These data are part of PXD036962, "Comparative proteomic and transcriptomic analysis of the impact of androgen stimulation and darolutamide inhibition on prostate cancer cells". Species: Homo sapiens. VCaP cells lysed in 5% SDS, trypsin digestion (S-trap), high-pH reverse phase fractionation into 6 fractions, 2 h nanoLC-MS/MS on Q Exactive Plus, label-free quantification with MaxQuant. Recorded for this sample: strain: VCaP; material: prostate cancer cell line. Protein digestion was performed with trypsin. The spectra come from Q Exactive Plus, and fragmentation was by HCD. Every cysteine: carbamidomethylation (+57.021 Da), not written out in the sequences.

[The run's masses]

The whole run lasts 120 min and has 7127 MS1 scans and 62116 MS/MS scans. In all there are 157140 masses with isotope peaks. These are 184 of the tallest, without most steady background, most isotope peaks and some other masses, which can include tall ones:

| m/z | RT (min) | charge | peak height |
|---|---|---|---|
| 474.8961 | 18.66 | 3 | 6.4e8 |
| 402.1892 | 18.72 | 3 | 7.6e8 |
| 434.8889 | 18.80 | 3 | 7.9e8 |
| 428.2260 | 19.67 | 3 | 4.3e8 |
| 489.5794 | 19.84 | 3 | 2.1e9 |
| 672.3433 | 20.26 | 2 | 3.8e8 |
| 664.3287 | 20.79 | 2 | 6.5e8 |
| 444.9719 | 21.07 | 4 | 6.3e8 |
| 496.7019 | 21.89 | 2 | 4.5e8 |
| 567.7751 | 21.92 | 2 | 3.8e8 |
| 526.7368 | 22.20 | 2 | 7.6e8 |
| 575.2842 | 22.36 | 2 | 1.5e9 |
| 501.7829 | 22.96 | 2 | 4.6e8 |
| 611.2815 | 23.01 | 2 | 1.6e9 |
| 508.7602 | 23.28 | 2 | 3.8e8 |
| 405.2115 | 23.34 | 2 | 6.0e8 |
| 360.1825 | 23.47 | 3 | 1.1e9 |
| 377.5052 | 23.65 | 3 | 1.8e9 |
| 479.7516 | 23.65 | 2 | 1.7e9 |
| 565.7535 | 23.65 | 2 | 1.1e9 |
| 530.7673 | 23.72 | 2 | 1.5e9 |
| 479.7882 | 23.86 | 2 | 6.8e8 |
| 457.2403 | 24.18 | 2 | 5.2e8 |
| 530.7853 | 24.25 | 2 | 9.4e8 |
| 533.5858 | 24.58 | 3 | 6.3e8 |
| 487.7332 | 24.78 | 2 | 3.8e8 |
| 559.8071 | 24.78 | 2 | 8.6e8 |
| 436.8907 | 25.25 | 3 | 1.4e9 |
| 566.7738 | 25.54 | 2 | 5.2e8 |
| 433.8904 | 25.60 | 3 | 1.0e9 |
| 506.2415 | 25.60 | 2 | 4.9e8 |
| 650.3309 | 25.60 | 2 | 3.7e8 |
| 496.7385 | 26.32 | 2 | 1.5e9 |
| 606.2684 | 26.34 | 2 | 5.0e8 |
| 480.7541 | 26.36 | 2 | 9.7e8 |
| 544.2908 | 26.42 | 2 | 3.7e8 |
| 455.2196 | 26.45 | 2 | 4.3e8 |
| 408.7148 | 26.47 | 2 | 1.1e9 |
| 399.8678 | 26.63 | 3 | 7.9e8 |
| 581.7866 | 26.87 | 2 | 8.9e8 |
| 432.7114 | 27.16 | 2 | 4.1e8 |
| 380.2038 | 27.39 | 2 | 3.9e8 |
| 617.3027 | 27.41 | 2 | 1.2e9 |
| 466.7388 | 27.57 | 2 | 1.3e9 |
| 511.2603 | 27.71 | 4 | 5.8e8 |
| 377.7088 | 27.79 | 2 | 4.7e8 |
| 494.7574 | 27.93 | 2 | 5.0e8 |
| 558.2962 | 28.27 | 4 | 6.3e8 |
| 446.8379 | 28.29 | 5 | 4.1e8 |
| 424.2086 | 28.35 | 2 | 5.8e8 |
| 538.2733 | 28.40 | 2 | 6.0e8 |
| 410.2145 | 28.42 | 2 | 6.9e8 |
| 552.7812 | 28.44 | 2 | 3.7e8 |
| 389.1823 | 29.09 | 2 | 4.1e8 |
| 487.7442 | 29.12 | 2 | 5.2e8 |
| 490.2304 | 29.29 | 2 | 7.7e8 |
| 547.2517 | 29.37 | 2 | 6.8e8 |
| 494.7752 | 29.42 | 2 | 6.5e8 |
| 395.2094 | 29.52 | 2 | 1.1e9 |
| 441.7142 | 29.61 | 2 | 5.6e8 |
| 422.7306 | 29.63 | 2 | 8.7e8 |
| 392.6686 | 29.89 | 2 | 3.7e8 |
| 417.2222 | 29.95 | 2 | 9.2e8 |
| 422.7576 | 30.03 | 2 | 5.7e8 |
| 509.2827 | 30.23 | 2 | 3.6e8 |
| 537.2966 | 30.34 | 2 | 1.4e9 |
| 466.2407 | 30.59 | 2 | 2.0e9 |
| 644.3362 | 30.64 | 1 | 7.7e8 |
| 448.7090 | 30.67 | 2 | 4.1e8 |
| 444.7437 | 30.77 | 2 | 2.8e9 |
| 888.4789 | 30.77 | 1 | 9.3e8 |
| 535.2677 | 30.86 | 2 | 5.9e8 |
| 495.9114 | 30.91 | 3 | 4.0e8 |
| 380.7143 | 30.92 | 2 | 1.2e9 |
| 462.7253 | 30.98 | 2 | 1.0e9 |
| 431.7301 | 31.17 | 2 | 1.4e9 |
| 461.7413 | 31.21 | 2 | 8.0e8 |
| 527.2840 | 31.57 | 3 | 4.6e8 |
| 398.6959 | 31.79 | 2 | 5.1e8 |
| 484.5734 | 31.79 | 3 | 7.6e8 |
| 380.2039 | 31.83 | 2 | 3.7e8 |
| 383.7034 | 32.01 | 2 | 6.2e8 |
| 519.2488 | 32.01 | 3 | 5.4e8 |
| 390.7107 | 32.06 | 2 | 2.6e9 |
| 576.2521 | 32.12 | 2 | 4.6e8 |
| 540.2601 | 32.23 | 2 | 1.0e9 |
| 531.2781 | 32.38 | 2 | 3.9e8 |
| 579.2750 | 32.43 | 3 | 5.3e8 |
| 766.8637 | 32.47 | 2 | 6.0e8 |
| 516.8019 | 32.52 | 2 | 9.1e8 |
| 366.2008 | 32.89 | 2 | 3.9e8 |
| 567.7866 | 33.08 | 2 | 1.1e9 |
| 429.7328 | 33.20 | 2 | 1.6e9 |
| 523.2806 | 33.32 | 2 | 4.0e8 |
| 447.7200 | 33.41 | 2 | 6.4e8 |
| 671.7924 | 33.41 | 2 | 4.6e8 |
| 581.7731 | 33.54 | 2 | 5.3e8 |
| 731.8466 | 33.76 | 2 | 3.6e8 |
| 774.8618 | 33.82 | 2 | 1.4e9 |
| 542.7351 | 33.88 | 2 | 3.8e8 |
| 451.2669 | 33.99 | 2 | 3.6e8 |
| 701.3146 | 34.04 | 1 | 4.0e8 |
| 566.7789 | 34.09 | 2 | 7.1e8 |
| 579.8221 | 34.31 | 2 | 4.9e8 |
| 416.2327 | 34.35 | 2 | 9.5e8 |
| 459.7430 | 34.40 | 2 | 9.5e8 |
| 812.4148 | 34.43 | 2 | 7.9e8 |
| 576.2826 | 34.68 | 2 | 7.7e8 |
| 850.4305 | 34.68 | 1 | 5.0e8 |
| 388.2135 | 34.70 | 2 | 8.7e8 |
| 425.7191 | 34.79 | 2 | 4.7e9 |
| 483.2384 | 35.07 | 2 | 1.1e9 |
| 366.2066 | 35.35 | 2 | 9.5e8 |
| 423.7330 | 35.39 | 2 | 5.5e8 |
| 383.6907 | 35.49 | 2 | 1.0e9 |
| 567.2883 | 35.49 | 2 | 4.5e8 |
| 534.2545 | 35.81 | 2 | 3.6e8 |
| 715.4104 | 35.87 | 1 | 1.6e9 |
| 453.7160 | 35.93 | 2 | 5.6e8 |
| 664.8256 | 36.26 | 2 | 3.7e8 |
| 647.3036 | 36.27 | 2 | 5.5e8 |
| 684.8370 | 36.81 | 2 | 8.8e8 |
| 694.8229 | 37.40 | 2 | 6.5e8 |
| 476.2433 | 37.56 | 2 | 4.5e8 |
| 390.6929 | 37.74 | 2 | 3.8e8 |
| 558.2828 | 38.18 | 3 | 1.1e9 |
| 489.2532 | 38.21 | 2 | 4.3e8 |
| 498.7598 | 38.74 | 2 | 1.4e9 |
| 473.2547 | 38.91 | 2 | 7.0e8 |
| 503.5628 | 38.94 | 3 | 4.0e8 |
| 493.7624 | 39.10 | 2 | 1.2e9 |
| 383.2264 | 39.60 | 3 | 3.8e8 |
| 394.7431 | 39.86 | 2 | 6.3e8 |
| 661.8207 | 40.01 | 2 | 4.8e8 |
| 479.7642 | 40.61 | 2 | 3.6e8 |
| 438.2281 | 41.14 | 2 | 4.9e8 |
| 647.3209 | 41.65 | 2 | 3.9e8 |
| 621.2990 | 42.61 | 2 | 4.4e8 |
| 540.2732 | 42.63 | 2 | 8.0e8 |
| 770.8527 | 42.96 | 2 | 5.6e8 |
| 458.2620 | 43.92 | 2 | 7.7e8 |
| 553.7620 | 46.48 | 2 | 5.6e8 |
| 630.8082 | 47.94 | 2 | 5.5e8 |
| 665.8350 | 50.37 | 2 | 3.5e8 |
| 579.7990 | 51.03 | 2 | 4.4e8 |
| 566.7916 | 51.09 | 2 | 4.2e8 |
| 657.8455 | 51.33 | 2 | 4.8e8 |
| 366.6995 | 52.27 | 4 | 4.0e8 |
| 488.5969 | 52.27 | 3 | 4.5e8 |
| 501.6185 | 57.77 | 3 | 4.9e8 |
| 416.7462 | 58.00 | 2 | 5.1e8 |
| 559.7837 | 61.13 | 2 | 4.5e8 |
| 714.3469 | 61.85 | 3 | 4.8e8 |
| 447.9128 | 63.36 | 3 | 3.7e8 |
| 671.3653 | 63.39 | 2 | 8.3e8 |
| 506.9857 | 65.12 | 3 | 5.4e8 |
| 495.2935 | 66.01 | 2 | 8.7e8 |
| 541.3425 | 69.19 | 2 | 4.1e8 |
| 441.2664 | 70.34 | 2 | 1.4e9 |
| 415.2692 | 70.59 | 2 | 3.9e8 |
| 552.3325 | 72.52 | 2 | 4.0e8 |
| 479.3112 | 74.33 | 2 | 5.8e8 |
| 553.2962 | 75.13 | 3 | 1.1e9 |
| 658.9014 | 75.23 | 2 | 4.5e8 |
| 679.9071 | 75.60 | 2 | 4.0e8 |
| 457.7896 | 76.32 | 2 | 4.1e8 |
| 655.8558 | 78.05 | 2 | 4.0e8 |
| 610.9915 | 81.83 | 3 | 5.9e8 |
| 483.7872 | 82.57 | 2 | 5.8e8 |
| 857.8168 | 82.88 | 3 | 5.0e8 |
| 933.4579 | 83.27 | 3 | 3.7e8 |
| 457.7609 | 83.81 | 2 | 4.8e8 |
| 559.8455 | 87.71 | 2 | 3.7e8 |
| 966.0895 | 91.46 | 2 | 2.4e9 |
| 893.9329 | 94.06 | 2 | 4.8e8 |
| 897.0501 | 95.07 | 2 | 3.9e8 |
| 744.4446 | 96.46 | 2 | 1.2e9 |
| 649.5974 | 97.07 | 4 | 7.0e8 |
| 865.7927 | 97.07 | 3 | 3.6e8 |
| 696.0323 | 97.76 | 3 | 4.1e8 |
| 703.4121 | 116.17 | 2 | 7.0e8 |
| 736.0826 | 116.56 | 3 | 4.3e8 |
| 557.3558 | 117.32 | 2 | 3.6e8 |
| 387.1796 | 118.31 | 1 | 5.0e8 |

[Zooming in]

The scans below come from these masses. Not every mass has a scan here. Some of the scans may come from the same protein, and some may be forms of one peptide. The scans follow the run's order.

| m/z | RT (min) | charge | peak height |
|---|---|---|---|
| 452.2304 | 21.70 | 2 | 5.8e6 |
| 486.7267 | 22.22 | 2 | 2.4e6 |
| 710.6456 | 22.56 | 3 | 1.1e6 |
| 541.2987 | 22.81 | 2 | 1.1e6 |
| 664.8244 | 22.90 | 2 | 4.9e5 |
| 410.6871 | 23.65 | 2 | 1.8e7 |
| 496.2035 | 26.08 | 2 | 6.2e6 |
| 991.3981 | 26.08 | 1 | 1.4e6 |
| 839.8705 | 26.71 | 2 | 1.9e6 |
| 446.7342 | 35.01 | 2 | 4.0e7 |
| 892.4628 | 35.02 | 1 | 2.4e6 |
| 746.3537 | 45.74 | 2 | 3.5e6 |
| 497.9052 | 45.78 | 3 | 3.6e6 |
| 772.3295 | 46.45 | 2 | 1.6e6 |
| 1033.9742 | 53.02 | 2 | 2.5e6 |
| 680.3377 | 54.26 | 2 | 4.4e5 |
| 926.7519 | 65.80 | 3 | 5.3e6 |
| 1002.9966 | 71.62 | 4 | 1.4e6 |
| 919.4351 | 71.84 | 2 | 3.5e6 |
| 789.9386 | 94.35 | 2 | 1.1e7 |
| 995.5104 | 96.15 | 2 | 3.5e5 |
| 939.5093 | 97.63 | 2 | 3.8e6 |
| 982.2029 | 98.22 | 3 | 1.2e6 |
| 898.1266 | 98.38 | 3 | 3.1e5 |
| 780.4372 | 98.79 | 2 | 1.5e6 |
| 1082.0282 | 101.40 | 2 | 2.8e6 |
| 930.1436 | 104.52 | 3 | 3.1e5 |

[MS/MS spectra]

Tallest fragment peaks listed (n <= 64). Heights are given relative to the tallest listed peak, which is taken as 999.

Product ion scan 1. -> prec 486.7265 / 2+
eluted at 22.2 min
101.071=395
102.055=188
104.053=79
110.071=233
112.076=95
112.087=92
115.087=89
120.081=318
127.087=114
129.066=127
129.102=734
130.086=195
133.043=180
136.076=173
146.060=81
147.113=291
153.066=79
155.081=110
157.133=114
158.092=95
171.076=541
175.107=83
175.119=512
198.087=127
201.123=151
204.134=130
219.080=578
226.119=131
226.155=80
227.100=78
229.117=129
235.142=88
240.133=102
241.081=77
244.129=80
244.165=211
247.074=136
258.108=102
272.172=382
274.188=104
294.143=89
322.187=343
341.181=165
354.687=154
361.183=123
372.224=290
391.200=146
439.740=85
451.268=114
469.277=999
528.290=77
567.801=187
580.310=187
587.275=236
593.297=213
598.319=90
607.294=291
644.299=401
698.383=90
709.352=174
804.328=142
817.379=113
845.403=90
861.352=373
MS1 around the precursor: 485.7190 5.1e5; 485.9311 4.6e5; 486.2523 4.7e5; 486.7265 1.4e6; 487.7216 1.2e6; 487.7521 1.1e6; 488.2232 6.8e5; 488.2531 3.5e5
Marked peaks: {"y1+": 147.113, "y2+": 204.134, "y4+": 372.224, "y5+": 469.277, "y5++": 235.142, "y6+": 598.319, "b2+": 247.074, "y1-H2O+": 129.102, "y1-NH3+": 130.086, "y6-H2O+": 580.310, "y7-NH3+": 709.352, "y7-H2O++": 354.687, "a2+": 219.080, "int. PAG": 226.119, "imm. Q": 101.071, "imm. E": 102.055, "imm. M": 104.053}
Sequence: DMQEPPAGK
Confidence in the match: confident, 99%
Protein: Very long chain fatty acid elongase 2 (ELOVL2, Q9NXB9)

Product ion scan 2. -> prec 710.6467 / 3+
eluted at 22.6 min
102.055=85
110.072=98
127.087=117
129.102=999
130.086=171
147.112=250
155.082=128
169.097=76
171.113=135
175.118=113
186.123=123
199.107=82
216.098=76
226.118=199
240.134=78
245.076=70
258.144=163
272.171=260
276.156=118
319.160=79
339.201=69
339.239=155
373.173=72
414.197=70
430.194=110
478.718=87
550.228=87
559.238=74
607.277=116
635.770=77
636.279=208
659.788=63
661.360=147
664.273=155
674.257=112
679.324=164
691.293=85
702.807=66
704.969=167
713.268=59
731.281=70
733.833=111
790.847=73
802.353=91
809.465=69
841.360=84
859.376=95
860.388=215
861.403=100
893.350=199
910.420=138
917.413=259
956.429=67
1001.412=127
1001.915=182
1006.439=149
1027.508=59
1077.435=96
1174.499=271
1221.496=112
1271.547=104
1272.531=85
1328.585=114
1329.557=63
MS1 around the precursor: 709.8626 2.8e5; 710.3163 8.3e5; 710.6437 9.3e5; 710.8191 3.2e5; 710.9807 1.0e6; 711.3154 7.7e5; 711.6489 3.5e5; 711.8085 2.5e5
Marked peaks: {"y1+": 147.112, "y2+": 276.156, "y4+": 550.228, "y5+": 664.273, "y7+": 860.388, "y8+": 917.413, "y9+": 1077.435, "y10+": 1174.499, "y11+": 1271.547, "y11++": 636.279, "y12+": 1328.585, "y18++": 1001.412, "b2+": 186.123, "b4+": 430.194, "b5+": 559.238, "b6+": 674.257, "b7+": 802.353, "b8+": 859.376, "b9+": 956.429, "b9++": 478.718, "b12++": 635.770, "b14++": 733.833, "b15++": 790.847, "y1-H2O+": 129.102, "y1-NH3+": 130.086, "y2-H2O+": 258.144, "y3-NH3+": 373.173, "b2-NH3+": 169.097, "b8-H2O+": 841.360, "precursor-NH3+++": 704.969, "int. GP-CO": 127.087, "int. GP": 155.082, "int. ED": 245.076, "imm. E": 102.055, "y18++ isotope": 1001.915}
Sequence: KGEDEDKGPPCGPVNCNEK
Confidence in the match: confident, 99%
Protein: Proteasome activator complex subunit 1 (PSME1, Q06323)
Likely interfering peptide: TPSQLSDNNCRQ (2+, m/z 710.32): b2+ 199.107, b4+ 414.197, y5+ 691.293, y7+ 893.350, y8+ 1006.439

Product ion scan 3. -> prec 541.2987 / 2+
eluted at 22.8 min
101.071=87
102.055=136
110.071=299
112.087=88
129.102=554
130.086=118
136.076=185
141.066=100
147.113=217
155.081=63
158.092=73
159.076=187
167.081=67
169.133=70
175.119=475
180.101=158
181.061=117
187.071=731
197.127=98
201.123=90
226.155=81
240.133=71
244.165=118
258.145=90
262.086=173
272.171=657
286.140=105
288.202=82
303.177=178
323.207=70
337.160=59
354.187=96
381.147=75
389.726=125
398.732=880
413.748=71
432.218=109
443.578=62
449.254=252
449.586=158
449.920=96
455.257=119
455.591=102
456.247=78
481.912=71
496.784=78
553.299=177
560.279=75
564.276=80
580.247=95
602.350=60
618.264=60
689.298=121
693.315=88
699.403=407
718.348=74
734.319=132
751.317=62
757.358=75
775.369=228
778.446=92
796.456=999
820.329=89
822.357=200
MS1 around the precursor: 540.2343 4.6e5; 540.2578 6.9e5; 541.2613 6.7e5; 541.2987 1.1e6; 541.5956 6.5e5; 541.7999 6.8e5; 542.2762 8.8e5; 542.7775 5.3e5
Marked peaks: {"y1+": 147.113, "y2+": 244.165, "y5+": 602.350, "y6+": 699.403, "y7+": 796.456, "y7++": 398.732, "b2+": 187.071, "b3+": 286.140, "y1-H2O+": 129.102, "y1-NH3+": 130.086, "y2-H2O+": 226.155, "y4-H2O+": 456.247, "y7-H2O+": 778.446, "y7-H2O++": 389.726, "a2+": 159.076, "a3+": 258.145, "int. PPK": 323.207, "int. PPKET": 553.299, "imm. E": 102.055}
Sequence: GEVPPKETPK
Confidence in the match: confident, 99%
Protein: MARCKS-related protein (MARCKSL1, P49006)
Likely interfering peptide: AQHQDPGLGGTQEGAR (3+, m/z 541.26): y1+ 175.119, y3+ 303.177, b3+ 337.160, y4+ 432.218, y5+ 560.279, b5+ 580.247, y7+ 718.348, b7+ 734.319, y8+ 775.369

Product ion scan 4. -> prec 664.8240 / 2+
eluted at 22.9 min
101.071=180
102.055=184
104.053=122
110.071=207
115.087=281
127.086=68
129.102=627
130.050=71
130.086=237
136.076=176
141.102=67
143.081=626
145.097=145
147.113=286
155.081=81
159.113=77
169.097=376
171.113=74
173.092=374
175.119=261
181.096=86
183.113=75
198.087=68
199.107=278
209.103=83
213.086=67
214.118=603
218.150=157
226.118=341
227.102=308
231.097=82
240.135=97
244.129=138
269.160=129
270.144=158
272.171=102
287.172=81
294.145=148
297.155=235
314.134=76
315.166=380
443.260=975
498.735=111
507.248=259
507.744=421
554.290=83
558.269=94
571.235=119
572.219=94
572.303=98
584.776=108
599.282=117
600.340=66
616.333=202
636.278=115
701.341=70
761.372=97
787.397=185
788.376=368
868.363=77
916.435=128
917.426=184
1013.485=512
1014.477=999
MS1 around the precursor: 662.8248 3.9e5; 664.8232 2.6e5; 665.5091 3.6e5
Marked peaks: {"y1+": 147.113, "y2+": 218.150, "y4+": 443.260, "y5+": 572.303, "y6+": 701.341, "y7+": 788.376, "y8+": 917.426, "y9+": 1014.477, "y9++": 507.744, "y10++": 558.269, "b2+": 143.081, "b3+": 214.118, "b4+": 315.166, "y1-H2O+": 129.102, "y1-NH3+": 130.086, "y5-H2O+": 554.290, "y9-H2O++": 498.735, "y11-H2O++": 584.776, "b4-H2O+": 297.155, "b9-H2O+": 868.363, "a2+": 115.087, "a4+": 287.172, "int. AT-CO": 145.097, "int. AT-H2O": 155.081, "int. TP-CO": 171.113, "int. AT": 173.092, "int. TP-H2O": 181.096, "int. TP": 199.107, "int. PQ": 226.118, "int. PE": 227.102, "int. AAT": 244.129, "int. ATP": 270.144, "int. PES": 314.134, "int. PESQ[Deamidated]E": 572.219, "imm. Q": 101.071, "imm. E": 102.055}
Sequence: AAATPESQ[Deamidated]EPQAK
Confidence in the match: probable, 95%
Alternative assignments: AAATPESQEPQAK selected as M+1 - unlikely, 5%
Deamidation and a 13C precursor both add about 1 Da.
Protein: MARCKS-related protein (MARCKSL1, P49006)

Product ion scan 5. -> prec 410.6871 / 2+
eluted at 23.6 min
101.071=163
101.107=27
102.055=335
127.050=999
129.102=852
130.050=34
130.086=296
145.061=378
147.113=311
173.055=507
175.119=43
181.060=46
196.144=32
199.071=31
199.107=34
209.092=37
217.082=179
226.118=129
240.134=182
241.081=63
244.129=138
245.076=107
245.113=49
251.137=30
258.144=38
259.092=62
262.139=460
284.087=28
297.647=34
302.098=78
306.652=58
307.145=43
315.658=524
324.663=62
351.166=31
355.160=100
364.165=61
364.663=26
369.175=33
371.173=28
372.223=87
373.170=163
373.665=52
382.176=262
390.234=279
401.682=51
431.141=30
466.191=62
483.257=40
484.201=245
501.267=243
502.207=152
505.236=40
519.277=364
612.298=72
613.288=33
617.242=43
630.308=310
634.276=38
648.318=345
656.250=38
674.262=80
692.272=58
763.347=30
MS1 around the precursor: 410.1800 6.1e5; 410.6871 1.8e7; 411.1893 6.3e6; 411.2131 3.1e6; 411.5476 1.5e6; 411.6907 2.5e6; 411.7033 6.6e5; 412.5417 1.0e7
Marked peaks: no ion series assigned
Sequence: not identified

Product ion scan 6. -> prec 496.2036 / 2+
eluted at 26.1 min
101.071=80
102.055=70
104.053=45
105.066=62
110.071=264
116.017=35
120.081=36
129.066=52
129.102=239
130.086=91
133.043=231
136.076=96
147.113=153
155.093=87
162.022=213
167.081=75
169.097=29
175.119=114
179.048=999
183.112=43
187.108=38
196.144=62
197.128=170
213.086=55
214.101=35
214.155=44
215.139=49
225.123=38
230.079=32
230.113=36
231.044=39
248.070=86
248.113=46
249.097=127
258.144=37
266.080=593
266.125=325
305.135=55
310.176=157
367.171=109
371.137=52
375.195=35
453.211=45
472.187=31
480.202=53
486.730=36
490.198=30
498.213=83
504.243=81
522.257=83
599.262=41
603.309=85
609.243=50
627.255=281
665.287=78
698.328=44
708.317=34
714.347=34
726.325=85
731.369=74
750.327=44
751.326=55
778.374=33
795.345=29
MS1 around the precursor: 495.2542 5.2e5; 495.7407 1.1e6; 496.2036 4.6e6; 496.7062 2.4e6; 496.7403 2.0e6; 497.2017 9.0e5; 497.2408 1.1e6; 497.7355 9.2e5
Marked peaks: {"y1+": 179.048, "y2+": 266.080, "b2+": 266.125, "b3+": 367.171, "b4+": 498.213, "b5+": 627.255, "b6+": 726.325, "y2-H2O+": 248.070, "b2-H2O+": 248.113, "b2-NH3+": 249.097, "b4-H2O+": 480.202, "b5-H2O+": 609.243, "b6-H2O+": 708.317, "b7-H2O+": 795.345, "a5+": 599.262, "a6+": 698.328, "int. VS-H2O": 169.097, "int. VS": 187.108, "int. QT": 230.113, "int. QTME": 490.198, "imm. Q": 101.071, "imm. E": 102.055, "imm. M": 104.053, "imm. H": 110.071, "imm. C(cam)": 133.043}
Sequence: HQTMEVSC
Confidence in the match: confident, 99%
Protein: Protein NDRG3 (NDRG3, Q9UGV2)

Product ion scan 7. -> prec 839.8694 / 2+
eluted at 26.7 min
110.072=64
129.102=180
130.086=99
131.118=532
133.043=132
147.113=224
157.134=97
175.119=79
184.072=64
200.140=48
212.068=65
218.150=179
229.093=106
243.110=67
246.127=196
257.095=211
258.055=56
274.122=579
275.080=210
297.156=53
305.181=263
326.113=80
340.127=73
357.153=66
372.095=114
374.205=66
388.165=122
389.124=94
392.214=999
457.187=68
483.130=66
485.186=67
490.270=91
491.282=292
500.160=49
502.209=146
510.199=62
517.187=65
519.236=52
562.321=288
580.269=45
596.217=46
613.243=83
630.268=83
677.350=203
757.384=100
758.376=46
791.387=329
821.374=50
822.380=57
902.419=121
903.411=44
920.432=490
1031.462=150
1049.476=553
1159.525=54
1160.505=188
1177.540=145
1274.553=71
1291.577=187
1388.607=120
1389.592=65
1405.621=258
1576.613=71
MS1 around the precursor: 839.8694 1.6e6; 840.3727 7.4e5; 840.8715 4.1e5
Marked peaks: {"y1+": 147.113, "y2+": 218.150, "y3+": 305.181, "y4+": 392.214, "y5+": 491.282, "y6+": 562.321, "y7+": 677.350, "y8+": 791.387, "y9+": 920.432, "y10+": 1049.476, "y11+": 1177.540, "y12+": 1291.577, "y13+": 1405.621, "b2+": 274.122, "b3+": 388.165, "b4+": 502.209, "b5+": 630.268, "y1-H2O+": 129.102, "y1-NH3+": 130.086, "y2-H2O+": 200.140, "y4-H2O+": 374.205, "y9-H2O+": 902.419, "y9-NH3+": 903.411, "y10-H2O+": 1031.462, "y11-H2O+": 1159.525, "y11-NH3+": 1160.505, "y11-H2O++": 580.269, "y12-NH3+": 1274.553, "b4-NH3+": 485.186, "b5-NH3+": 613.243, "a2+": 246.127, "int. NN": 229.093, "int. NQ": 243.110, "int. CN": 275.080, "int. NNQ": 357.153, "int. CNN": 389.124, "int. CNNQ": 517.187, "imm. C(cam)": 133.043}
Sequence: LCNNQEENDAVSSAK
Confidence in the match: confident, 99%
Protein: UPF0489 protein C5orf22 (C5orf22, Q49AR2)

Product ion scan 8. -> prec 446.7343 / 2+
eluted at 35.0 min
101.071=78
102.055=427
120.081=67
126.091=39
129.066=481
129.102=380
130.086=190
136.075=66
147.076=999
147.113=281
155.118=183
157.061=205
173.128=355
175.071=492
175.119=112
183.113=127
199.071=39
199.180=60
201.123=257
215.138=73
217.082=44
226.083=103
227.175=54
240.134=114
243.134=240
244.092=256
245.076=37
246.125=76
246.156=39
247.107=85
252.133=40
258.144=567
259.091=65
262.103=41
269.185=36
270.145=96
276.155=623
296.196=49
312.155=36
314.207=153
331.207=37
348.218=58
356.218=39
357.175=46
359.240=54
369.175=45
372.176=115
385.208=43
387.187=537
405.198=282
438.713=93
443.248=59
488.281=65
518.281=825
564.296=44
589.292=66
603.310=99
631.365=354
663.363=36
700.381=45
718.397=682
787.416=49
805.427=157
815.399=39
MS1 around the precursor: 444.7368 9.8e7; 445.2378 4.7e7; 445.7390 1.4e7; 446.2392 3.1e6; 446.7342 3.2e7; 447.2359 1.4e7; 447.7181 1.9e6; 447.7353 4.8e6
Marked peaks: {"y1+": 147.113, "y2+": 276.155, "y3+": 405.198, "y4+": 518.281, "y5+": 631.365, "y6+": 718.397, "y7+": 805.427, "b2+": 175.071, "b3+": 262.103, "y1-H2O+": 129.102, "y1-NH3+": 130.086, "y2-H2O+": 258.144, "y3-H2O+": 387.187, "y6-H2O+": 700.381, "y7-H2O+": 787.416, "b2-H2O+": 157.061, "b3-H2O+": 244.092, "b4-H2O+": 357.175, "a2+": 147.076, "int. SL-CO": 173.128, "int. SL-H2O": 183.113, "int. LL-CO": 199.180, "int. SL": 201.123, "int. LE-CO": 215.138, "int. LL": 227.175, "int. LE": 243.134, "int. EE": 259.091, "int. SLL-H2O": 296.196, "int. SLL": 314.207, "int. LLE": 356.218, "int. LEE": 372.176, "int. SLLE": 443.248, "imm. E": 102.055}
Sequence: SSSLLEEK
Confidence in the match: confident, 99%
Protein: Coronin-2A (CORO2A, Q92828)

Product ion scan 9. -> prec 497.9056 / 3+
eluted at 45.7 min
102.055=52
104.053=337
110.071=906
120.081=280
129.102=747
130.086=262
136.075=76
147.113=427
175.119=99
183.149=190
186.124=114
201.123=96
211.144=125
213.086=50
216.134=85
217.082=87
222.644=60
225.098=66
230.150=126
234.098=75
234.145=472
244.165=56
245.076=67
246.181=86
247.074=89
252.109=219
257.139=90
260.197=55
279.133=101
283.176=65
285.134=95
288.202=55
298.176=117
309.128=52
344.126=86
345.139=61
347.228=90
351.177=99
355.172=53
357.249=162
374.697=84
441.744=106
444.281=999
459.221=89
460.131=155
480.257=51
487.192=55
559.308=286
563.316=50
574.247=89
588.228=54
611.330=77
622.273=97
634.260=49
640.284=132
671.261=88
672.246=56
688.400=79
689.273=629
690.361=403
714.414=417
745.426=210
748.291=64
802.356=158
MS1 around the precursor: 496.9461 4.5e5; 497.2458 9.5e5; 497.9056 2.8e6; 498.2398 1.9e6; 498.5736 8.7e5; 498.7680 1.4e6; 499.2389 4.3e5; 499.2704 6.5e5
Marked peaks: {"y1+": 147.113, "y2+": 234.145, "y3+": 347.228, "y4+": 444.281, "y4++": 222.644, "y5+": 559.308, "b2+": 230.150, "b4+": 459.221, "b5+": 574.247, "b6+": 689.273, "b6++": 345.139, "b7+": 802.356, "y1-H2O+": 129.102, "y1-NH3+": 130.086, "y2-H2O+": 216.134, "b6-H2O+": 671.261, "b6-NH3+": 672.246, "int. PI-CO": 183.149, "int. IS": 201.123, "int. PI": 211.144, "int. DP": 213.086, "int. MD": 247.074, "int. PIS": 298.176, "int. MDP": 344.126, "int. NDDD": 460.131, "imm. M": 104.053}
Sequence: TKNDDDIMDPISK
Confidence in the match: confident, 99%
Protein: Serine/threonine-protein phosphatase 4 regulatory subunit 3A (PPP4R3A, Q6IN85)

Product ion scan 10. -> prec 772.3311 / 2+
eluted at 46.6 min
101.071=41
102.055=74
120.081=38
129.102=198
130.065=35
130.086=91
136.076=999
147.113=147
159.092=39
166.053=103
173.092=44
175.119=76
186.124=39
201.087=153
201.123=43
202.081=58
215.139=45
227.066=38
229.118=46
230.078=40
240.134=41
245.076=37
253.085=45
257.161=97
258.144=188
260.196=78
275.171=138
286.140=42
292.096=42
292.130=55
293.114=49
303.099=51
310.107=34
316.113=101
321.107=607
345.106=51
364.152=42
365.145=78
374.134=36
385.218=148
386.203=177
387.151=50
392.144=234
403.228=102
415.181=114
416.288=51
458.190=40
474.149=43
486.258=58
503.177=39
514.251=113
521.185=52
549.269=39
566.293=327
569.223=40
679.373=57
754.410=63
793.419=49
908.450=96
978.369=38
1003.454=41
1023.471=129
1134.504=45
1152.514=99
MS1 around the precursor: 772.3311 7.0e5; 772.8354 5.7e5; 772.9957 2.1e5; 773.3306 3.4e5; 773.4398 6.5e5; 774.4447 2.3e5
Marked peaks: {"y1+": 147.113, "y2+": 275.171, "y3+": 403.228, "y4+": 566.293, "y5+": 679.373, "y6+": 793.419, "y7+": 908.450, "y8+": 1023.471, "y9+": 1152.514, "b2+": 321.107, "b3+": 392.144, "b4+": 521.185, "b8+": 978.369, "y1-H2O+": 129.102, "y1-NH3+": 130.086, "y2-H2O+": 257.161, "y2-NH3+": 258.144, "y3-H2O+": 385.218, "y3-NH3+": 386.203, "y4-NH3+": 549.269, "y9-H2O+": 1134.504, "b2-H2O+": 303.099, "b3-H2O+": 374.134, "b4-H2O+": 503.177, "a2+": 293.114, "a3+": 364.152, "int. AE-CO": 173.092, "int. AE": 201.087, "int. DN-CO": 202.081, "int. ED-H2O": 227.066, "int. DN": 230.078, "int. ED": 245.076, "int. YQ": 292.130, "int. AED": 316.113, "int. DDN": 345.106, "int. DDNI": 458.190, "imm. Q": 101.071, "imm. E": 102.055, "imm. Y": 136.076}
Sequence: [Formyl]-EYAEDDNIYQQK
Confidence in the match: probable, 85%
Protein: Ubiquitin thioesterase OTUB1 (OTUB1, Q96FW1)

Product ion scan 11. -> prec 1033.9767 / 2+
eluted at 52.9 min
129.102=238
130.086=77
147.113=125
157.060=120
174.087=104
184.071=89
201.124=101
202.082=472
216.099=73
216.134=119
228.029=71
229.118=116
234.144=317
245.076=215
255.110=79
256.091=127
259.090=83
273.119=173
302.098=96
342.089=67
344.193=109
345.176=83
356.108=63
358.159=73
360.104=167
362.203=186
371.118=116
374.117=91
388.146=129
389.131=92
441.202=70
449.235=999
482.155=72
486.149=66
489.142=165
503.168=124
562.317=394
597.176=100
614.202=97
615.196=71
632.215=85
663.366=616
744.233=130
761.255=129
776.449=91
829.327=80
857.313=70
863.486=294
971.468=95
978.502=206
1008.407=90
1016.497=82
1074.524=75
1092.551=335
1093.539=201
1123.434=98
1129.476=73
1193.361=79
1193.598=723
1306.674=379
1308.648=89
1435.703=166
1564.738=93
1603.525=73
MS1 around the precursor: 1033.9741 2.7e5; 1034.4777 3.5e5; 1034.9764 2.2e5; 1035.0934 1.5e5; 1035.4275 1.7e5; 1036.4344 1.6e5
Marked peaks: {"y1+": 147.113, "y2+": 234.144, "y3+": 362.203, "y4+": 449.235, "y5+": 562.317, "y6+": 663.366, "y7+": 776.449, "y8+": 863.486, "y9+": 978.502, "y10+": 1092.551, "y11+": 1193.598, "y12+": 1306.674, "b2+": 202.082, "b3+": 273.119, "b4+": 388.146, "b5+": 503.168, "b6+": 632.215, "b7+": 761.255, "y1-H2O+": 129.102, "y1-NH3+": 130.086, "y2-H2O+": 216.134, "y3-H2O+": 344.193, "y3-NH3+": 345.176, "b2-H2O+": 184.071, "b3-H2O+": 255.110, "b3-NH3+": 256.091, "b4-NH3+": 371.118, "b5-NH3+": 486.149, "b6-H2O+": 614.202, "b7-NH3+": 744.233, "b8-NH3+": 857.313, "a2+": 174.087, "int. SL": 201.124, "int. TN": 216.099, "int. DE": 245.076, "int. EE": 259.090, "int. ADD": 302.098, "int. DEE-H2O": 356.108, "int. DDE": 360.104, "int. DEE": 374.117, "int. SADD": 389.131, "int. DDEE": 489.142}
Sequence: NSADDEELTNDSLTLSQSK
Confidence in the match: confident, 99%
Protein: PHD finger protein 14 (PHF14, O94880)

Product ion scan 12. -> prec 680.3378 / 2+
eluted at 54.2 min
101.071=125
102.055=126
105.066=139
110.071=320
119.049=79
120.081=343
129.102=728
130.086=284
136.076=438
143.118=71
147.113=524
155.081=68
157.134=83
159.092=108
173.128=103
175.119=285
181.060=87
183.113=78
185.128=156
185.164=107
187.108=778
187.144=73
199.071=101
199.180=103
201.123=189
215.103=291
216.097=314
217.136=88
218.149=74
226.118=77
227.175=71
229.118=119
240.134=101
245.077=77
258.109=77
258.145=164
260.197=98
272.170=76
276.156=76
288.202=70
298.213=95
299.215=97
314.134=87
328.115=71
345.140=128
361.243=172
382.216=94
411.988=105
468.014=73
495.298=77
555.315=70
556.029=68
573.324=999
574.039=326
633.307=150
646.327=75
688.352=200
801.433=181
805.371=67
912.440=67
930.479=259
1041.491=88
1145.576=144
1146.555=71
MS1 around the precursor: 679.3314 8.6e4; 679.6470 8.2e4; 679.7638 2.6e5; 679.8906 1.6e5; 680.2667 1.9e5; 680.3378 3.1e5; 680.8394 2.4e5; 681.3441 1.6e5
Marked peaks: {"y1+": 147.113, "y2+": 260.197, "y3+": 361.243, "y5+": 573.324, "y6+": 688.352, "y7+": 801.433, "y8+": 930.479, "y10+": 1145.576, "b2+": 215.103, "y1-H2O+": 129.102, "y1-NH3+": 130.086, "y5-H2O+": 555.315, "a2+": 187.108, "int. PDT": 314.134, "int. DPD": 328.115, "int. SQE": 345.140, "imm. Q": 101.071, "imm. E": 102.055}
Sequence: DVSQELDPDTLK
Confidence in the match: confident, 99%
Protein: Islet cell autoantigen 1-like protein (ICA1L, Q8NDH6)

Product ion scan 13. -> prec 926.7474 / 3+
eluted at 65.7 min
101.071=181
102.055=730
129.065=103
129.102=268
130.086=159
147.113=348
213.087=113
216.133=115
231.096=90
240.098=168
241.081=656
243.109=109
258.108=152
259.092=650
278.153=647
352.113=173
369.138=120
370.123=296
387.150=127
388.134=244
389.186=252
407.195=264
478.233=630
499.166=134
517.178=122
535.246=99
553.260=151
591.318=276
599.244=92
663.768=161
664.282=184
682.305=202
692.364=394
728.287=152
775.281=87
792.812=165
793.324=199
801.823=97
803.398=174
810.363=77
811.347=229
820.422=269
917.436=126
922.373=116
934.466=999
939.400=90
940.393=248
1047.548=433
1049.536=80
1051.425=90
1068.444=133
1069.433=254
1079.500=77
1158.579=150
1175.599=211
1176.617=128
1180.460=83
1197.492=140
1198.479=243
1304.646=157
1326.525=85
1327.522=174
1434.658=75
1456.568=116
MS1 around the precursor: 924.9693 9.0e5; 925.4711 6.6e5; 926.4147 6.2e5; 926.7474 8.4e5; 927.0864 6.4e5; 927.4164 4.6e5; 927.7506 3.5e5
Marked peaks: {"y1+": 147.113, "y2+": 278.153, "y3+": 407.195, "y4+": 478.233, "y5+": 591.318, "y6+": 692.364, "y7+": 820.422, "y8+": 934.466, "y9+": 1047.548, "y10+": 1175.599, "y11+": 1304.646, "b13++": 801.823, "y1-H2O+": 129.102, "y1-NH3+": 130.086, "y3-H2O+": 389.186, "y7-NH3+": 803.398, "y8-NH3+": 917.436, "y10-NH3+": 1158.579, "b5-NH3+": 553.260, "b6-NH3+": 682.305, "b7-H2O+": 810.363, "b7-NH3+": 811.347, "b8-H2O+": 939.400, "b8-NH3+": 940.393, "b9-H2O+": 1068.444, "b9-NH3+": 1069.433, "b10-H2O+": 1197.492, "b10-NH3+": 1198.479, "b10-H2O++": 599.244, "b11-H2O+": 1326.525, "b11-NH3+": 1327.522, "b11-H2O++": 663.768, "b12-NH3+": 1456.568, "b12-H2O++": 728.287, "b13-H2O++": 792.812, "a1+": 101.071, "int. SK": 216.133, "int. EE-CO": 231.096, "int. EQ-H2O": 240.098, "int. EE-H2O": 241.081, "int. NQ": 243.109, "int. EQ": 258.108, "int. EE": 259.092, "int. EEQ-H2O": 369.138, "int. EEE-H2O": 370.123, "int. EEQ": 387.150, "int. EEE": 388.134, "int. EEEE": 517.178, "imm. E": 102.055}
Sequence: QPSKEEEEEEEEEQLNQTLAEMK selected as M+1
Confidence in the match: probable, 90%
Protein: pre-rRNA 2'-O-ribose RNA methyltransferase FTSJ3 (FTSJ3, Q8IY81)

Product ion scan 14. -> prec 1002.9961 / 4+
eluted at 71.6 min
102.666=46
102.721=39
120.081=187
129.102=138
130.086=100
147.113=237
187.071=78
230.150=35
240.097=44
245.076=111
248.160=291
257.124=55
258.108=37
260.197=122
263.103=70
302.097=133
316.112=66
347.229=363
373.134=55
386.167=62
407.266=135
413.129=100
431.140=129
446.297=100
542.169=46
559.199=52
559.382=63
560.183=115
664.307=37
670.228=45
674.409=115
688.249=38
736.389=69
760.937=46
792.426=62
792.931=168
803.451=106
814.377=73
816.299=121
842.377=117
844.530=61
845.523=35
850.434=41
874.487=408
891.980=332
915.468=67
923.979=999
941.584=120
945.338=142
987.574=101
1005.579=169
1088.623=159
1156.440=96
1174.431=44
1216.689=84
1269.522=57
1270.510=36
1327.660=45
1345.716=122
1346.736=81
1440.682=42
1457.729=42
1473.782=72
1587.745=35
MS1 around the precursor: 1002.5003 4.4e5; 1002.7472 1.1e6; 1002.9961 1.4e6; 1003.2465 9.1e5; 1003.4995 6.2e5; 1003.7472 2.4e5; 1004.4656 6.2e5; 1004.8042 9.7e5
Marked peaks: no ion series assigned
Sequence: not identified

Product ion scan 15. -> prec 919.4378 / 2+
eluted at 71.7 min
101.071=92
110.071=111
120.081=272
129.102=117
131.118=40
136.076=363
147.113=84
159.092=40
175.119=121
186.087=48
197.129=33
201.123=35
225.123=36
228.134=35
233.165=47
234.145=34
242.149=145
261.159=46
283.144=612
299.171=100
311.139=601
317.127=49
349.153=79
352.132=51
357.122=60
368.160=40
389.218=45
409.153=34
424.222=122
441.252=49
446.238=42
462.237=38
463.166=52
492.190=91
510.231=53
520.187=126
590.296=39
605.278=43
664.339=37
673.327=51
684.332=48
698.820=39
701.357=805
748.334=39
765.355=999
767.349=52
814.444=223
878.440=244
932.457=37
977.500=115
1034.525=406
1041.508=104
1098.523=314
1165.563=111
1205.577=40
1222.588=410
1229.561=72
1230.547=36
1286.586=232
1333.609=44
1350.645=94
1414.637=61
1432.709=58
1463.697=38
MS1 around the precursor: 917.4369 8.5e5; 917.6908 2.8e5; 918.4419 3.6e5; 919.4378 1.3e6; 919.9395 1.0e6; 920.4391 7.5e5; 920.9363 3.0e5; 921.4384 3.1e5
Marked peaks: {"y1+": 175.119, "y4+": 510.231, "y7+": 765.355, "y8+": 878.440, "y9+": 1041.508, "y10+": 1098.523, "y11+": 1229.561, "y12+": 1286.586, "y13+": 1414.637, "b2+": 311.139, "b3+": 424.222, "y4-CH4SO+": 446.238, "y7-CH4SO+": 701.357, "y7-NH3+": 748.334, "y8-CH4SO+": 814.444, "y9-CH4SO+": 977.500, "y10-CH4SO+": 1034.525, "y11-CH4SO+": 1165.563, "y12-CH4SO+": 1222.588, "y13-CH4SO+": 1350.645, "y13-H2O++": 698.820, "a2+": 283.144, "int. QG": 186.087, "int. FL-CO": 233.165, "int. LQ": 242.149, "int. FL": 261.159, "int. LQG": 299.171, "int. QGM": 317.127, "int. MGY": 352.132, "int. FLQ": 389.218, "int. GMGY": 409.153, "imm. Q": 101.071, "imm. F": 120.081, "imm. Y": 136.076}
Sequence: YFLQGMGYIPSASM[Oxidation]TR
Confidence in the match: confident, 99%
Protein: Protein NDRG3 (NDRG3, Q9UGV2)

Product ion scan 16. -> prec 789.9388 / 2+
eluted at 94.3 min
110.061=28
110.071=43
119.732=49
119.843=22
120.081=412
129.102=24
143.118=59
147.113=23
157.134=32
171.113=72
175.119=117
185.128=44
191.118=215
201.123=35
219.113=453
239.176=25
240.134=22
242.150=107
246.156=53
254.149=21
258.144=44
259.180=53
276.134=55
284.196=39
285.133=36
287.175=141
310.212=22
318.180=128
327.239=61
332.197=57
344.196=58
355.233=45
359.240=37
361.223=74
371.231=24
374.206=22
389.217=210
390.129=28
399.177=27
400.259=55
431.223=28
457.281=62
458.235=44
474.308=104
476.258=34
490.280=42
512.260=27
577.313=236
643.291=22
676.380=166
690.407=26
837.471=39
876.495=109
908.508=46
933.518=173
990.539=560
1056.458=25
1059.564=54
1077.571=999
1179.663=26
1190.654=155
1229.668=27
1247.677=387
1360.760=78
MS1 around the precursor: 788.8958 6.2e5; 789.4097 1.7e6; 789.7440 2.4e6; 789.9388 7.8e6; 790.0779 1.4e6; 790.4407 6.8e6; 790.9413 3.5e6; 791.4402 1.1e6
Marked peaks: {"y1+": 175.119, "y2+": 246.156, "y3+": 359.240, "y4+": 490.280, "y5+": 577.313, "y6+": 676.380, "y8+": 876.495, "y9+": 933.518, "y10+": 990.539, "y11+": 1077.571, "y12+": 1190.654, "y13+": 1247.677, "y14+": 1360.760, "b2+": 219.113, "b3+": 332.197, "b4+": 389.217, "y11-H2O+": 1059.564, "y13-H2O+": 1229.668, "a2+": 191.118, "a4+": 361.223, "int. LG-CO": 143.118, "int. AL-CO": 157.134, "int. LG": 171.113, "int. AL": 185.128, "int. LS": 201.123, "int. GLS-H2O": 240.134, "int. ALG": 242.150, "int. GLS": 258.144, "int. LGL": 284.196, "int. ALGL": 355.233, "int. LGLS": 371.231, "imm. F": 120.081}
Sequence: FALGLSGGSLVSMLAR
Confidence in the match: confident, 99%
Protein: 6-phosphogluconolactonase (PGLS, O95336)

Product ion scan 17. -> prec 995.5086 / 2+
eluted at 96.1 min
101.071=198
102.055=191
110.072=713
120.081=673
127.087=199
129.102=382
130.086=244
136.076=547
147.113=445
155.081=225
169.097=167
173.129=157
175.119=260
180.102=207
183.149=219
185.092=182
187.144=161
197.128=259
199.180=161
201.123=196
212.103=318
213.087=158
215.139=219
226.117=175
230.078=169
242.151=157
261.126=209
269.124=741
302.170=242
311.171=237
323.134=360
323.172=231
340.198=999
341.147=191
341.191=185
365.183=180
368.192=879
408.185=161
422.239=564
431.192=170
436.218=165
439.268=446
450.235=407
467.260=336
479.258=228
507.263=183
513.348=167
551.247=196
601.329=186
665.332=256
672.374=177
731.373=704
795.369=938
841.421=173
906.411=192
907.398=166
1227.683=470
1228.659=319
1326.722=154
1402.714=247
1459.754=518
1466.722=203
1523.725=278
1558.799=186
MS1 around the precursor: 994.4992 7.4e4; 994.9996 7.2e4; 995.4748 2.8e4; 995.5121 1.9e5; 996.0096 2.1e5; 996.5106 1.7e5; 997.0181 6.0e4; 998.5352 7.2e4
Marked peaks: {"y1+": 147.113, "y3+": 365.183, "y5+": 551.247, "y7+": 795.369, "y13+": 1466.722, "b2+": 155.081, "b3+": 269.124, "b4+": 368.192, "b5+": 467.260, "b9+": 841.421, "y1-H2O+": 129.102, "y1-NH3+": 130.086, "y7-CH4SO+": 731.373, "y14-CH4SO+": 1459.754, "b5-NH3+": 450.235, "a2+": 127.087, "a4+": 340.198, "a5+": 439.268, "int. PNV": 311.171, "int. PFAD": 431.192, "int. PYGLLQ": 672.374, "imm. Q": 101.071, "imm. F": 120.081, "imm. Y": 136.076}
Sequence: GPNVVGPYGLLQPFADAM[Oxidation]K
Confidence in the match: confident, 99%
Protein: NADH-ubiquinone oxidoreductase chain 1 (MT-ND1, P03886)

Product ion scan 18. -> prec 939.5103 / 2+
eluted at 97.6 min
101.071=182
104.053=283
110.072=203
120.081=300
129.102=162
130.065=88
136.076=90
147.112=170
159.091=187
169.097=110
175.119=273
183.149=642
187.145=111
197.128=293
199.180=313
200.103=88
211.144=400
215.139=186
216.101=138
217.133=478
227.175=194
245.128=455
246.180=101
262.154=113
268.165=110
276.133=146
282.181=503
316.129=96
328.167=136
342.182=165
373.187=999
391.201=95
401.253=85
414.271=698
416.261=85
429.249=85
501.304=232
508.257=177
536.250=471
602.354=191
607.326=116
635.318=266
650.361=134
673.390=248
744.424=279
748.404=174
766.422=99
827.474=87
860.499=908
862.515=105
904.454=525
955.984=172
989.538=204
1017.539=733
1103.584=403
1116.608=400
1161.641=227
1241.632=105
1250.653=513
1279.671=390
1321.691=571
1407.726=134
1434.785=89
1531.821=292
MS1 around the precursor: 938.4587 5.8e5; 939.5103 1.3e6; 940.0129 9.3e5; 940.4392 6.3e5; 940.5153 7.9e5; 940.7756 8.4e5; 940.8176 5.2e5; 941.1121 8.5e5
Marked peaks: {"y1+": 147.112, "y2+": 246.180, "y4+": 414.271, "y5+": 501.304, "y6+": 602.354, "y7+": 673.390, "y8+": 744.424, "y9+": 904.454, "y10+": 1017.539, "y11+": 1116.608, "y12+": 1279.671, "y13+": 1407.726, "b2+": 227.175, "y1-H2O+": 129.102, "a2+": 199.180, "int. PAV": 268.165, "int. PFQ": 373.187, "int. PFQY": 536.250, "int. PFQYV": 635.318, "int. PFQYVL": 748.404, "imm. Q": 101.071, "imm. F": 120.081, "imm. Y": 136.076}
Sequence: ILPFQYVLCAATSPAVK
Confidence in the match: confident, 99%
Protein: Alpha-globin transcription factor CP2 (TFCP2, Q12800)

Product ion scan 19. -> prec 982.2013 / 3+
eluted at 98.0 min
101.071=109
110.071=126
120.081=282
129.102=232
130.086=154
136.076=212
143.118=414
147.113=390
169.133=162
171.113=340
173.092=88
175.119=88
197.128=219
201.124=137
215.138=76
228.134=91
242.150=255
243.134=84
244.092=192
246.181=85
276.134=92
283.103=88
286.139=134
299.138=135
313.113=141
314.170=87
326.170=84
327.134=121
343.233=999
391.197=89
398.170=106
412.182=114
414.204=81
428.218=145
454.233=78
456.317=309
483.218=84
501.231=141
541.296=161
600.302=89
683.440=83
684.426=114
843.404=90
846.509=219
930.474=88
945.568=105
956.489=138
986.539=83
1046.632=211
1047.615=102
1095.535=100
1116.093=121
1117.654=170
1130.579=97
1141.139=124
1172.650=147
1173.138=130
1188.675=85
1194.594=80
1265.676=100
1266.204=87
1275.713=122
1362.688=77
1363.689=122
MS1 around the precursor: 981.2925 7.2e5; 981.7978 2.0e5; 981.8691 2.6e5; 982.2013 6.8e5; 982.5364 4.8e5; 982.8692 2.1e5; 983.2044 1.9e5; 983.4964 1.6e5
Marked peaks: {"y1+": 147.113, "y2+": 246.181, "y3+": 343.233, "y4+": 456.317, "y6+": 683.440, "y7+": 846.509, "y8+": 945.568, "y9+": 1046.632, "y10+": 1117.654, "y12+": 1275.713, "y20++": 1116.093, "y21++": 1172.650, "y23++": 1265.676, "b2+": 171.113, "b3+": 286.139, "b4+": 414.204, "b5+": 501.231, "b6+": 600.302, "y1-H2O+": 129.102, "y1-NH3+": 130.086, "b5-H2O+": 483.218, "b9-NH3+": 956.489, "a2+": 143.118, "int. PV-CO": 169.133, "int. AT": 173.092, "int. PV": 197.128, "int. LS": 201.124, "int. EL-CO": 215.138, "int. NL": 228.134, "int. EL": 243.134, "int. DQ": 244.092, "int. AEL": 314.170, "int. YNL": 391.197, "imm. Q": 101.071, "imm. Y": 136.076}
Sequence: AVDQSVLLM[Oxidation]RPEAELSAATVYNLLPVK selected as M+1
Confidence in the match: probable, 85%
Protein: Alpha-2-macroglobulin (A2M, Q7SIH1, Bos taurus), a common contaminant

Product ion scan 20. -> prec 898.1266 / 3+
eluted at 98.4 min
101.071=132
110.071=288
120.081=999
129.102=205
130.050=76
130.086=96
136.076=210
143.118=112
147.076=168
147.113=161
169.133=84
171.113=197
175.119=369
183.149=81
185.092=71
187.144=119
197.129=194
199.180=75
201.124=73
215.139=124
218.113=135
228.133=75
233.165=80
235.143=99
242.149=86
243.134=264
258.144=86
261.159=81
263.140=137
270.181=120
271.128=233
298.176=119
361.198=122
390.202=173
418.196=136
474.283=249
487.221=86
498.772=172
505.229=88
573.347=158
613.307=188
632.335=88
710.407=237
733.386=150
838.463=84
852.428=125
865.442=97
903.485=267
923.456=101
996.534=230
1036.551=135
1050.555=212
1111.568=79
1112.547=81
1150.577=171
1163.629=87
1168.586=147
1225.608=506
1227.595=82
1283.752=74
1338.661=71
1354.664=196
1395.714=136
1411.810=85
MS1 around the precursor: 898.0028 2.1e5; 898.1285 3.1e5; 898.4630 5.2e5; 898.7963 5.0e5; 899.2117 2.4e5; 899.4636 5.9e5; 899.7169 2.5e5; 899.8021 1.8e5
Marked peaks: {"y1+": 147.113, "y10+": 1225.608, "y10++": 613.307, "y11+": 1338.661, "y12+": 1395.714, "b2+": 261.159, "b3+": 390.202, "b12+": 1354.664, "y1-H2O+": 129.102, "y1-NH3+": 130.086, "a2+": 233.165, "int. GLG": 228.133, "imm. Q": 101.071, "imm. F": 120.081, "imm. Y": 136.076}
Sequence: LFEAFVIFCGLGINNTIMYDQVK
Confidence in the match: probable, 90%
Protein: Dual 3',5'-cyclic-AMP and -GMP phosphodiesterase 11A (PDE11A, Q9HCR9)

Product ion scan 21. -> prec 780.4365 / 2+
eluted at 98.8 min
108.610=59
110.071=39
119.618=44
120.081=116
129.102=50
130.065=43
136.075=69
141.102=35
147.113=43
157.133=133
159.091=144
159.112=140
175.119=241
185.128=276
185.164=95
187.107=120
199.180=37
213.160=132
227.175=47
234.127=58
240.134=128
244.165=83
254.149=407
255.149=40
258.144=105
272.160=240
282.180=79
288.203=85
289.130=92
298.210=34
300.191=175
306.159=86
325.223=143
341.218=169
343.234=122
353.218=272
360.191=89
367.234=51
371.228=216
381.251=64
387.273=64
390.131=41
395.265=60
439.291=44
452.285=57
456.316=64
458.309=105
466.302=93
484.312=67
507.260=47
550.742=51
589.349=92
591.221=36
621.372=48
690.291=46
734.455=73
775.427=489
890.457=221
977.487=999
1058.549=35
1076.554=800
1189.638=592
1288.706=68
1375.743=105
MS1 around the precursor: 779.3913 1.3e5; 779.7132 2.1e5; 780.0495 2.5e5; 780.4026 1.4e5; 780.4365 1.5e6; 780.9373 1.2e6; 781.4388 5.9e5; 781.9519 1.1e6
Marked peaks: {"y1+": 175.119, "y2+": 288.203, "y3+": 387.273, "y4+": 458.309, "y5+": 589.349, "y6+": 775.427, "y7+": 890.457, "y8+": 977.487, "y9+": 1076.554, "y10+": 1189.638, "y11+": 1288.706, "y12+": 1375.743, "b2+": 185.128, "b3+": 272.160, "b4+": 371.228, "b5+": 484.312, "y9-H2O+": 1058.549, "b3-H2O+": 254.149, "b4-H2O+": 353.218, "b5-H2O+": 466.302, "a2+": 157.133, "a3+": 244.165, "a4+": 343.234, "a5+": 456.316, "int. SV-CO": 159.112, "int. VL-CO": 185.164, "int. SV": 187.107, "int. VL": 213.160, "int. ASV-H2O": 240.134, "int. ASV": 258.144, "int. SVL-H2O": 282.180, "int. SVL": 300.191, "imm. W": 159.091}
Sequence: LASVLVSDWMAVIR
Confidence in the match: confident, 99%
Protein: Serine/threonine-protein phosphatase 1 regulatory subunit 10 (PPP1R10, Q96QC0)

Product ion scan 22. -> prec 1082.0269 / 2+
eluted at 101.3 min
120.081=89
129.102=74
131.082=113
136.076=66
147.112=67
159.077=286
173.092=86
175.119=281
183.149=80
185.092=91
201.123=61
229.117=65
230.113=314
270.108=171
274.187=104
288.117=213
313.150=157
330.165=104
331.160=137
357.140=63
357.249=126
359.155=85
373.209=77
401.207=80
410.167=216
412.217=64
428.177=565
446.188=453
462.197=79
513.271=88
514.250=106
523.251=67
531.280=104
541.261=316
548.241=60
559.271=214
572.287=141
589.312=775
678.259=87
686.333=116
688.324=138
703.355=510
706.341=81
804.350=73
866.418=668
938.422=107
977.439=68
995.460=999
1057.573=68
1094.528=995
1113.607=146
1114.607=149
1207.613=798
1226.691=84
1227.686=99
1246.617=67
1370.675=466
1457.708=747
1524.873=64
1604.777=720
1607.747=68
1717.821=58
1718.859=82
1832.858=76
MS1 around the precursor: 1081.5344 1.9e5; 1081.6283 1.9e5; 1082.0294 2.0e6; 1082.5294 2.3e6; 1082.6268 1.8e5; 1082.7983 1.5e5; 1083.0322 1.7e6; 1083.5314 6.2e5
Marked peaks: {"y1+": 175.119, "y2+": 274.187, "y5+": 589.312, "y6+": 703.355, "y7+": 866.418, "y8+": 995.460, "y9+": 1094.528, "y10+": 1207.613, "y11+": 1370.675, "y12+": 1457.708, "y13+": 1604.777, "b2+": 159.077, "b3+": 230.113, "b4+": 331.160, "b5+": 446.188, "b6+": 559.271, "b7+": 706.341, "y5-NH3+": 572.287, "y6-NH3+": 686.333, "b4-H2O+": 313.150, "b5-H2O+": 428.177, "b6-H2O+": 541.261, "b7-H2O+": 688.324, "b9-H2O+": 938.422, "a2+": 131.082, "a6+": 531.280, "int. AT": 173.092, "int. PS": 185.092, "int. DI-CO": 201.123, "int. DI": 229.117, "int. ATD-H2O": 270.108, "int. ATD": 288.117, "int. TDI": 330.165, "int. AATD": 359.155, "int. YNPS": 462.197, "imm. F": 120.081, "imm. Y": 136.076}
Sequence: SAATDIFSYLVEYNPSMVR
Confidence in the match: confident, 99%
Protein: Serine/threonine-protein phosphatase 4 regulatory subunit 3A (PPP4R3A, Q6IN85)

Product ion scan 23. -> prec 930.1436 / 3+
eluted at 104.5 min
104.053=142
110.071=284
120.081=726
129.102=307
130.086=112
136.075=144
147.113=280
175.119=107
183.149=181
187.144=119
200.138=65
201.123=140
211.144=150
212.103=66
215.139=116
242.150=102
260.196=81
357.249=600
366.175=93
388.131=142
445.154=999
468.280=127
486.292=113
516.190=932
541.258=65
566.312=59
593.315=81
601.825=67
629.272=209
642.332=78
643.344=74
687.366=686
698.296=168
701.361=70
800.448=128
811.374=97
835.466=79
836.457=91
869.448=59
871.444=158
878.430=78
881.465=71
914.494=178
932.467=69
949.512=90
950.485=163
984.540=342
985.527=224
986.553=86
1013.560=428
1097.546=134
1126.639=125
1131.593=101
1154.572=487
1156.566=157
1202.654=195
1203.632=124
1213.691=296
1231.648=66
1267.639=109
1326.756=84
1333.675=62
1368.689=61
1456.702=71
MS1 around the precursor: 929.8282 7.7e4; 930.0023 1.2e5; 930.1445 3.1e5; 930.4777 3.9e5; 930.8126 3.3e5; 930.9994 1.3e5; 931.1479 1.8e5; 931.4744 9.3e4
Marked peaks: {"y1+": 147.113, "y2+": 260.196, "y3+": 357.249, "y4+": 486.292, "y7+": 835.466, "y8+": 950.485, "y9+": 1097.546, "y10+": 1154.572, "y11+": 1267.639, "y12+": 1368.689, "b6+": 643.344, "b8+": 871.444, "b9+": 984.540, "b10+": 1131.593, "b10++": 566.312, "b11+": 1202.654, "b11++": 601.825, "b12+": 1333.675, "y1-H2O+": 129.102, "y1-NH3+": 130.086, "y4-H2O+": 468.280, "y8-H2O+": 932.467, "b11-NH3++": 593.315, "imm. M": 104.053, "imm. F": 120.081, "imm. Y": 136.075}
Sequence: KTINGEDILFAMSTLGFDSYVEPLK
Confidence in the match: confident, 99%
Protein: Nuclear transcription factor Y subunit beta (NFYB, P25208)

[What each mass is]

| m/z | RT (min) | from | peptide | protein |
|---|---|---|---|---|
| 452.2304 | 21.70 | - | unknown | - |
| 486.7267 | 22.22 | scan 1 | DMQEPPAGK | ELOVL2 |
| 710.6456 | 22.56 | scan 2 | KGEDEDKGPPCGPVNCNEK | PSME1 |
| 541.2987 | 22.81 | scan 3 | GEVPPKETPK | MARCKSL1 |
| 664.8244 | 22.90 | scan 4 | AAATPESQ[Deamidated]EPQAK | MARCKSL1 |
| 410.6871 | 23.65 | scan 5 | unknown | - |
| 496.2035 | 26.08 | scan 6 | HQTMEVSC | NDRG3 |
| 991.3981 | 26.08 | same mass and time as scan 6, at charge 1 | HQTMEVSC | NDRG3 |
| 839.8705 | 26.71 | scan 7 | LCNNQEENDAVSSAK | C5orf22 |
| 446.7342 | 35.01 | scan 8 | SSSLLEEK | CORO2A |
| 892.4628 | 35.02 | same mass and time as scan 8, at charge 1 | SSSLLEEK | CORO2A |
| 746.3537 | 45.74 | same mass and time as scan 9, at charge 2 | TKNDDDIMDPISK | PPP4R3A |
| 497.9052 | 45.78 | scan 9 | TKNDDDIMDPISK | PPP4R3A |
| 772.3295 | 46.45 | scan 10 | [Formyl]-EYAEDDNIYQQK | OTUB1 |
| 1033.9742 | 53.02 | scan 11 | NSADDEELTNDSLTLSQSK | PHF14 |
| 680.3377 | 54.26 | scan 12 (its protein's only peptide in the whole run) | DVSQELDPDTLK | ICA1L (rests on one peptide) |
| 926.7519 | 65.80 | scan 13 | QPSKEEEEEEEEEQLNQTLAEMK selected as M+1 | FTSJ3 |
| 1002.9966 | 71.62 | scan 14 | unknown | - |
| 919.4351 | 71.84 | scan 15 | YFLQGMGYIPSASM[Oxidation]TR | NDRG3 |
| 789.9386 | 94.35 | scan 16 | FALGLSGGSLVSMLAR | PGLS |
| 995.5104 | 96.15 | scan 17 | GPNVVGPYGLLQPFADAM[Oxidation]K | MT-ND1 |
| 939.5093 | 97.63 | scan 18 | ILPFQYVLCAATSPAVK | TFCP2 |
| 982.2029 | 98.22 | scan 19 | AVDQSVLLM[Oxidation]RPEAELSAATVYNLLPVK selected as M+1 | A2M of Bos taurus, a contaminant |
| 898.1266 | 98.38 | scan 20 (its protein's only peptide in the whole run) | LFEAFVIFCGLGINNTIMYDQVK | PDE11A (rests on one peptide) |
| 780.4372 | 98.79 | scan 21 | LASVLVSDWMAVIR | PPP1R10 |
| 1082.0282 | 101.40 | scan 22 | SAATDIFSYLVEYNPSMVR | PPP4R3A |
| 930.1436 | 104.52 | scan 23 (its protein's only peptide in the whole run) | KTINGEDILFAMSTLGFDSYVEPLK | NFYB (rests on one peptide) |

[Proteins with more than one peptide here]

- Scans 3 and 4: 2 peptides of MARCKS-related protein (MARCKSL1, P49006). These scans cover residues 78-87 and 145-157 of its 195 residues.
- Scans 6 and 15: 2 peptides of Protein NDRG3 (NDRG3, Q9UGV2). These scans cover residues 308-323 and 368-375 of its 375 residues.
- Scans 9 and 22: 2 peptides of Serine/threonine-protein phosphatase 4 regulatory subunit 3A (PPP4R3A, Q6IN85). These scans cover residues 379-397 and 703-715 of its 833 residues.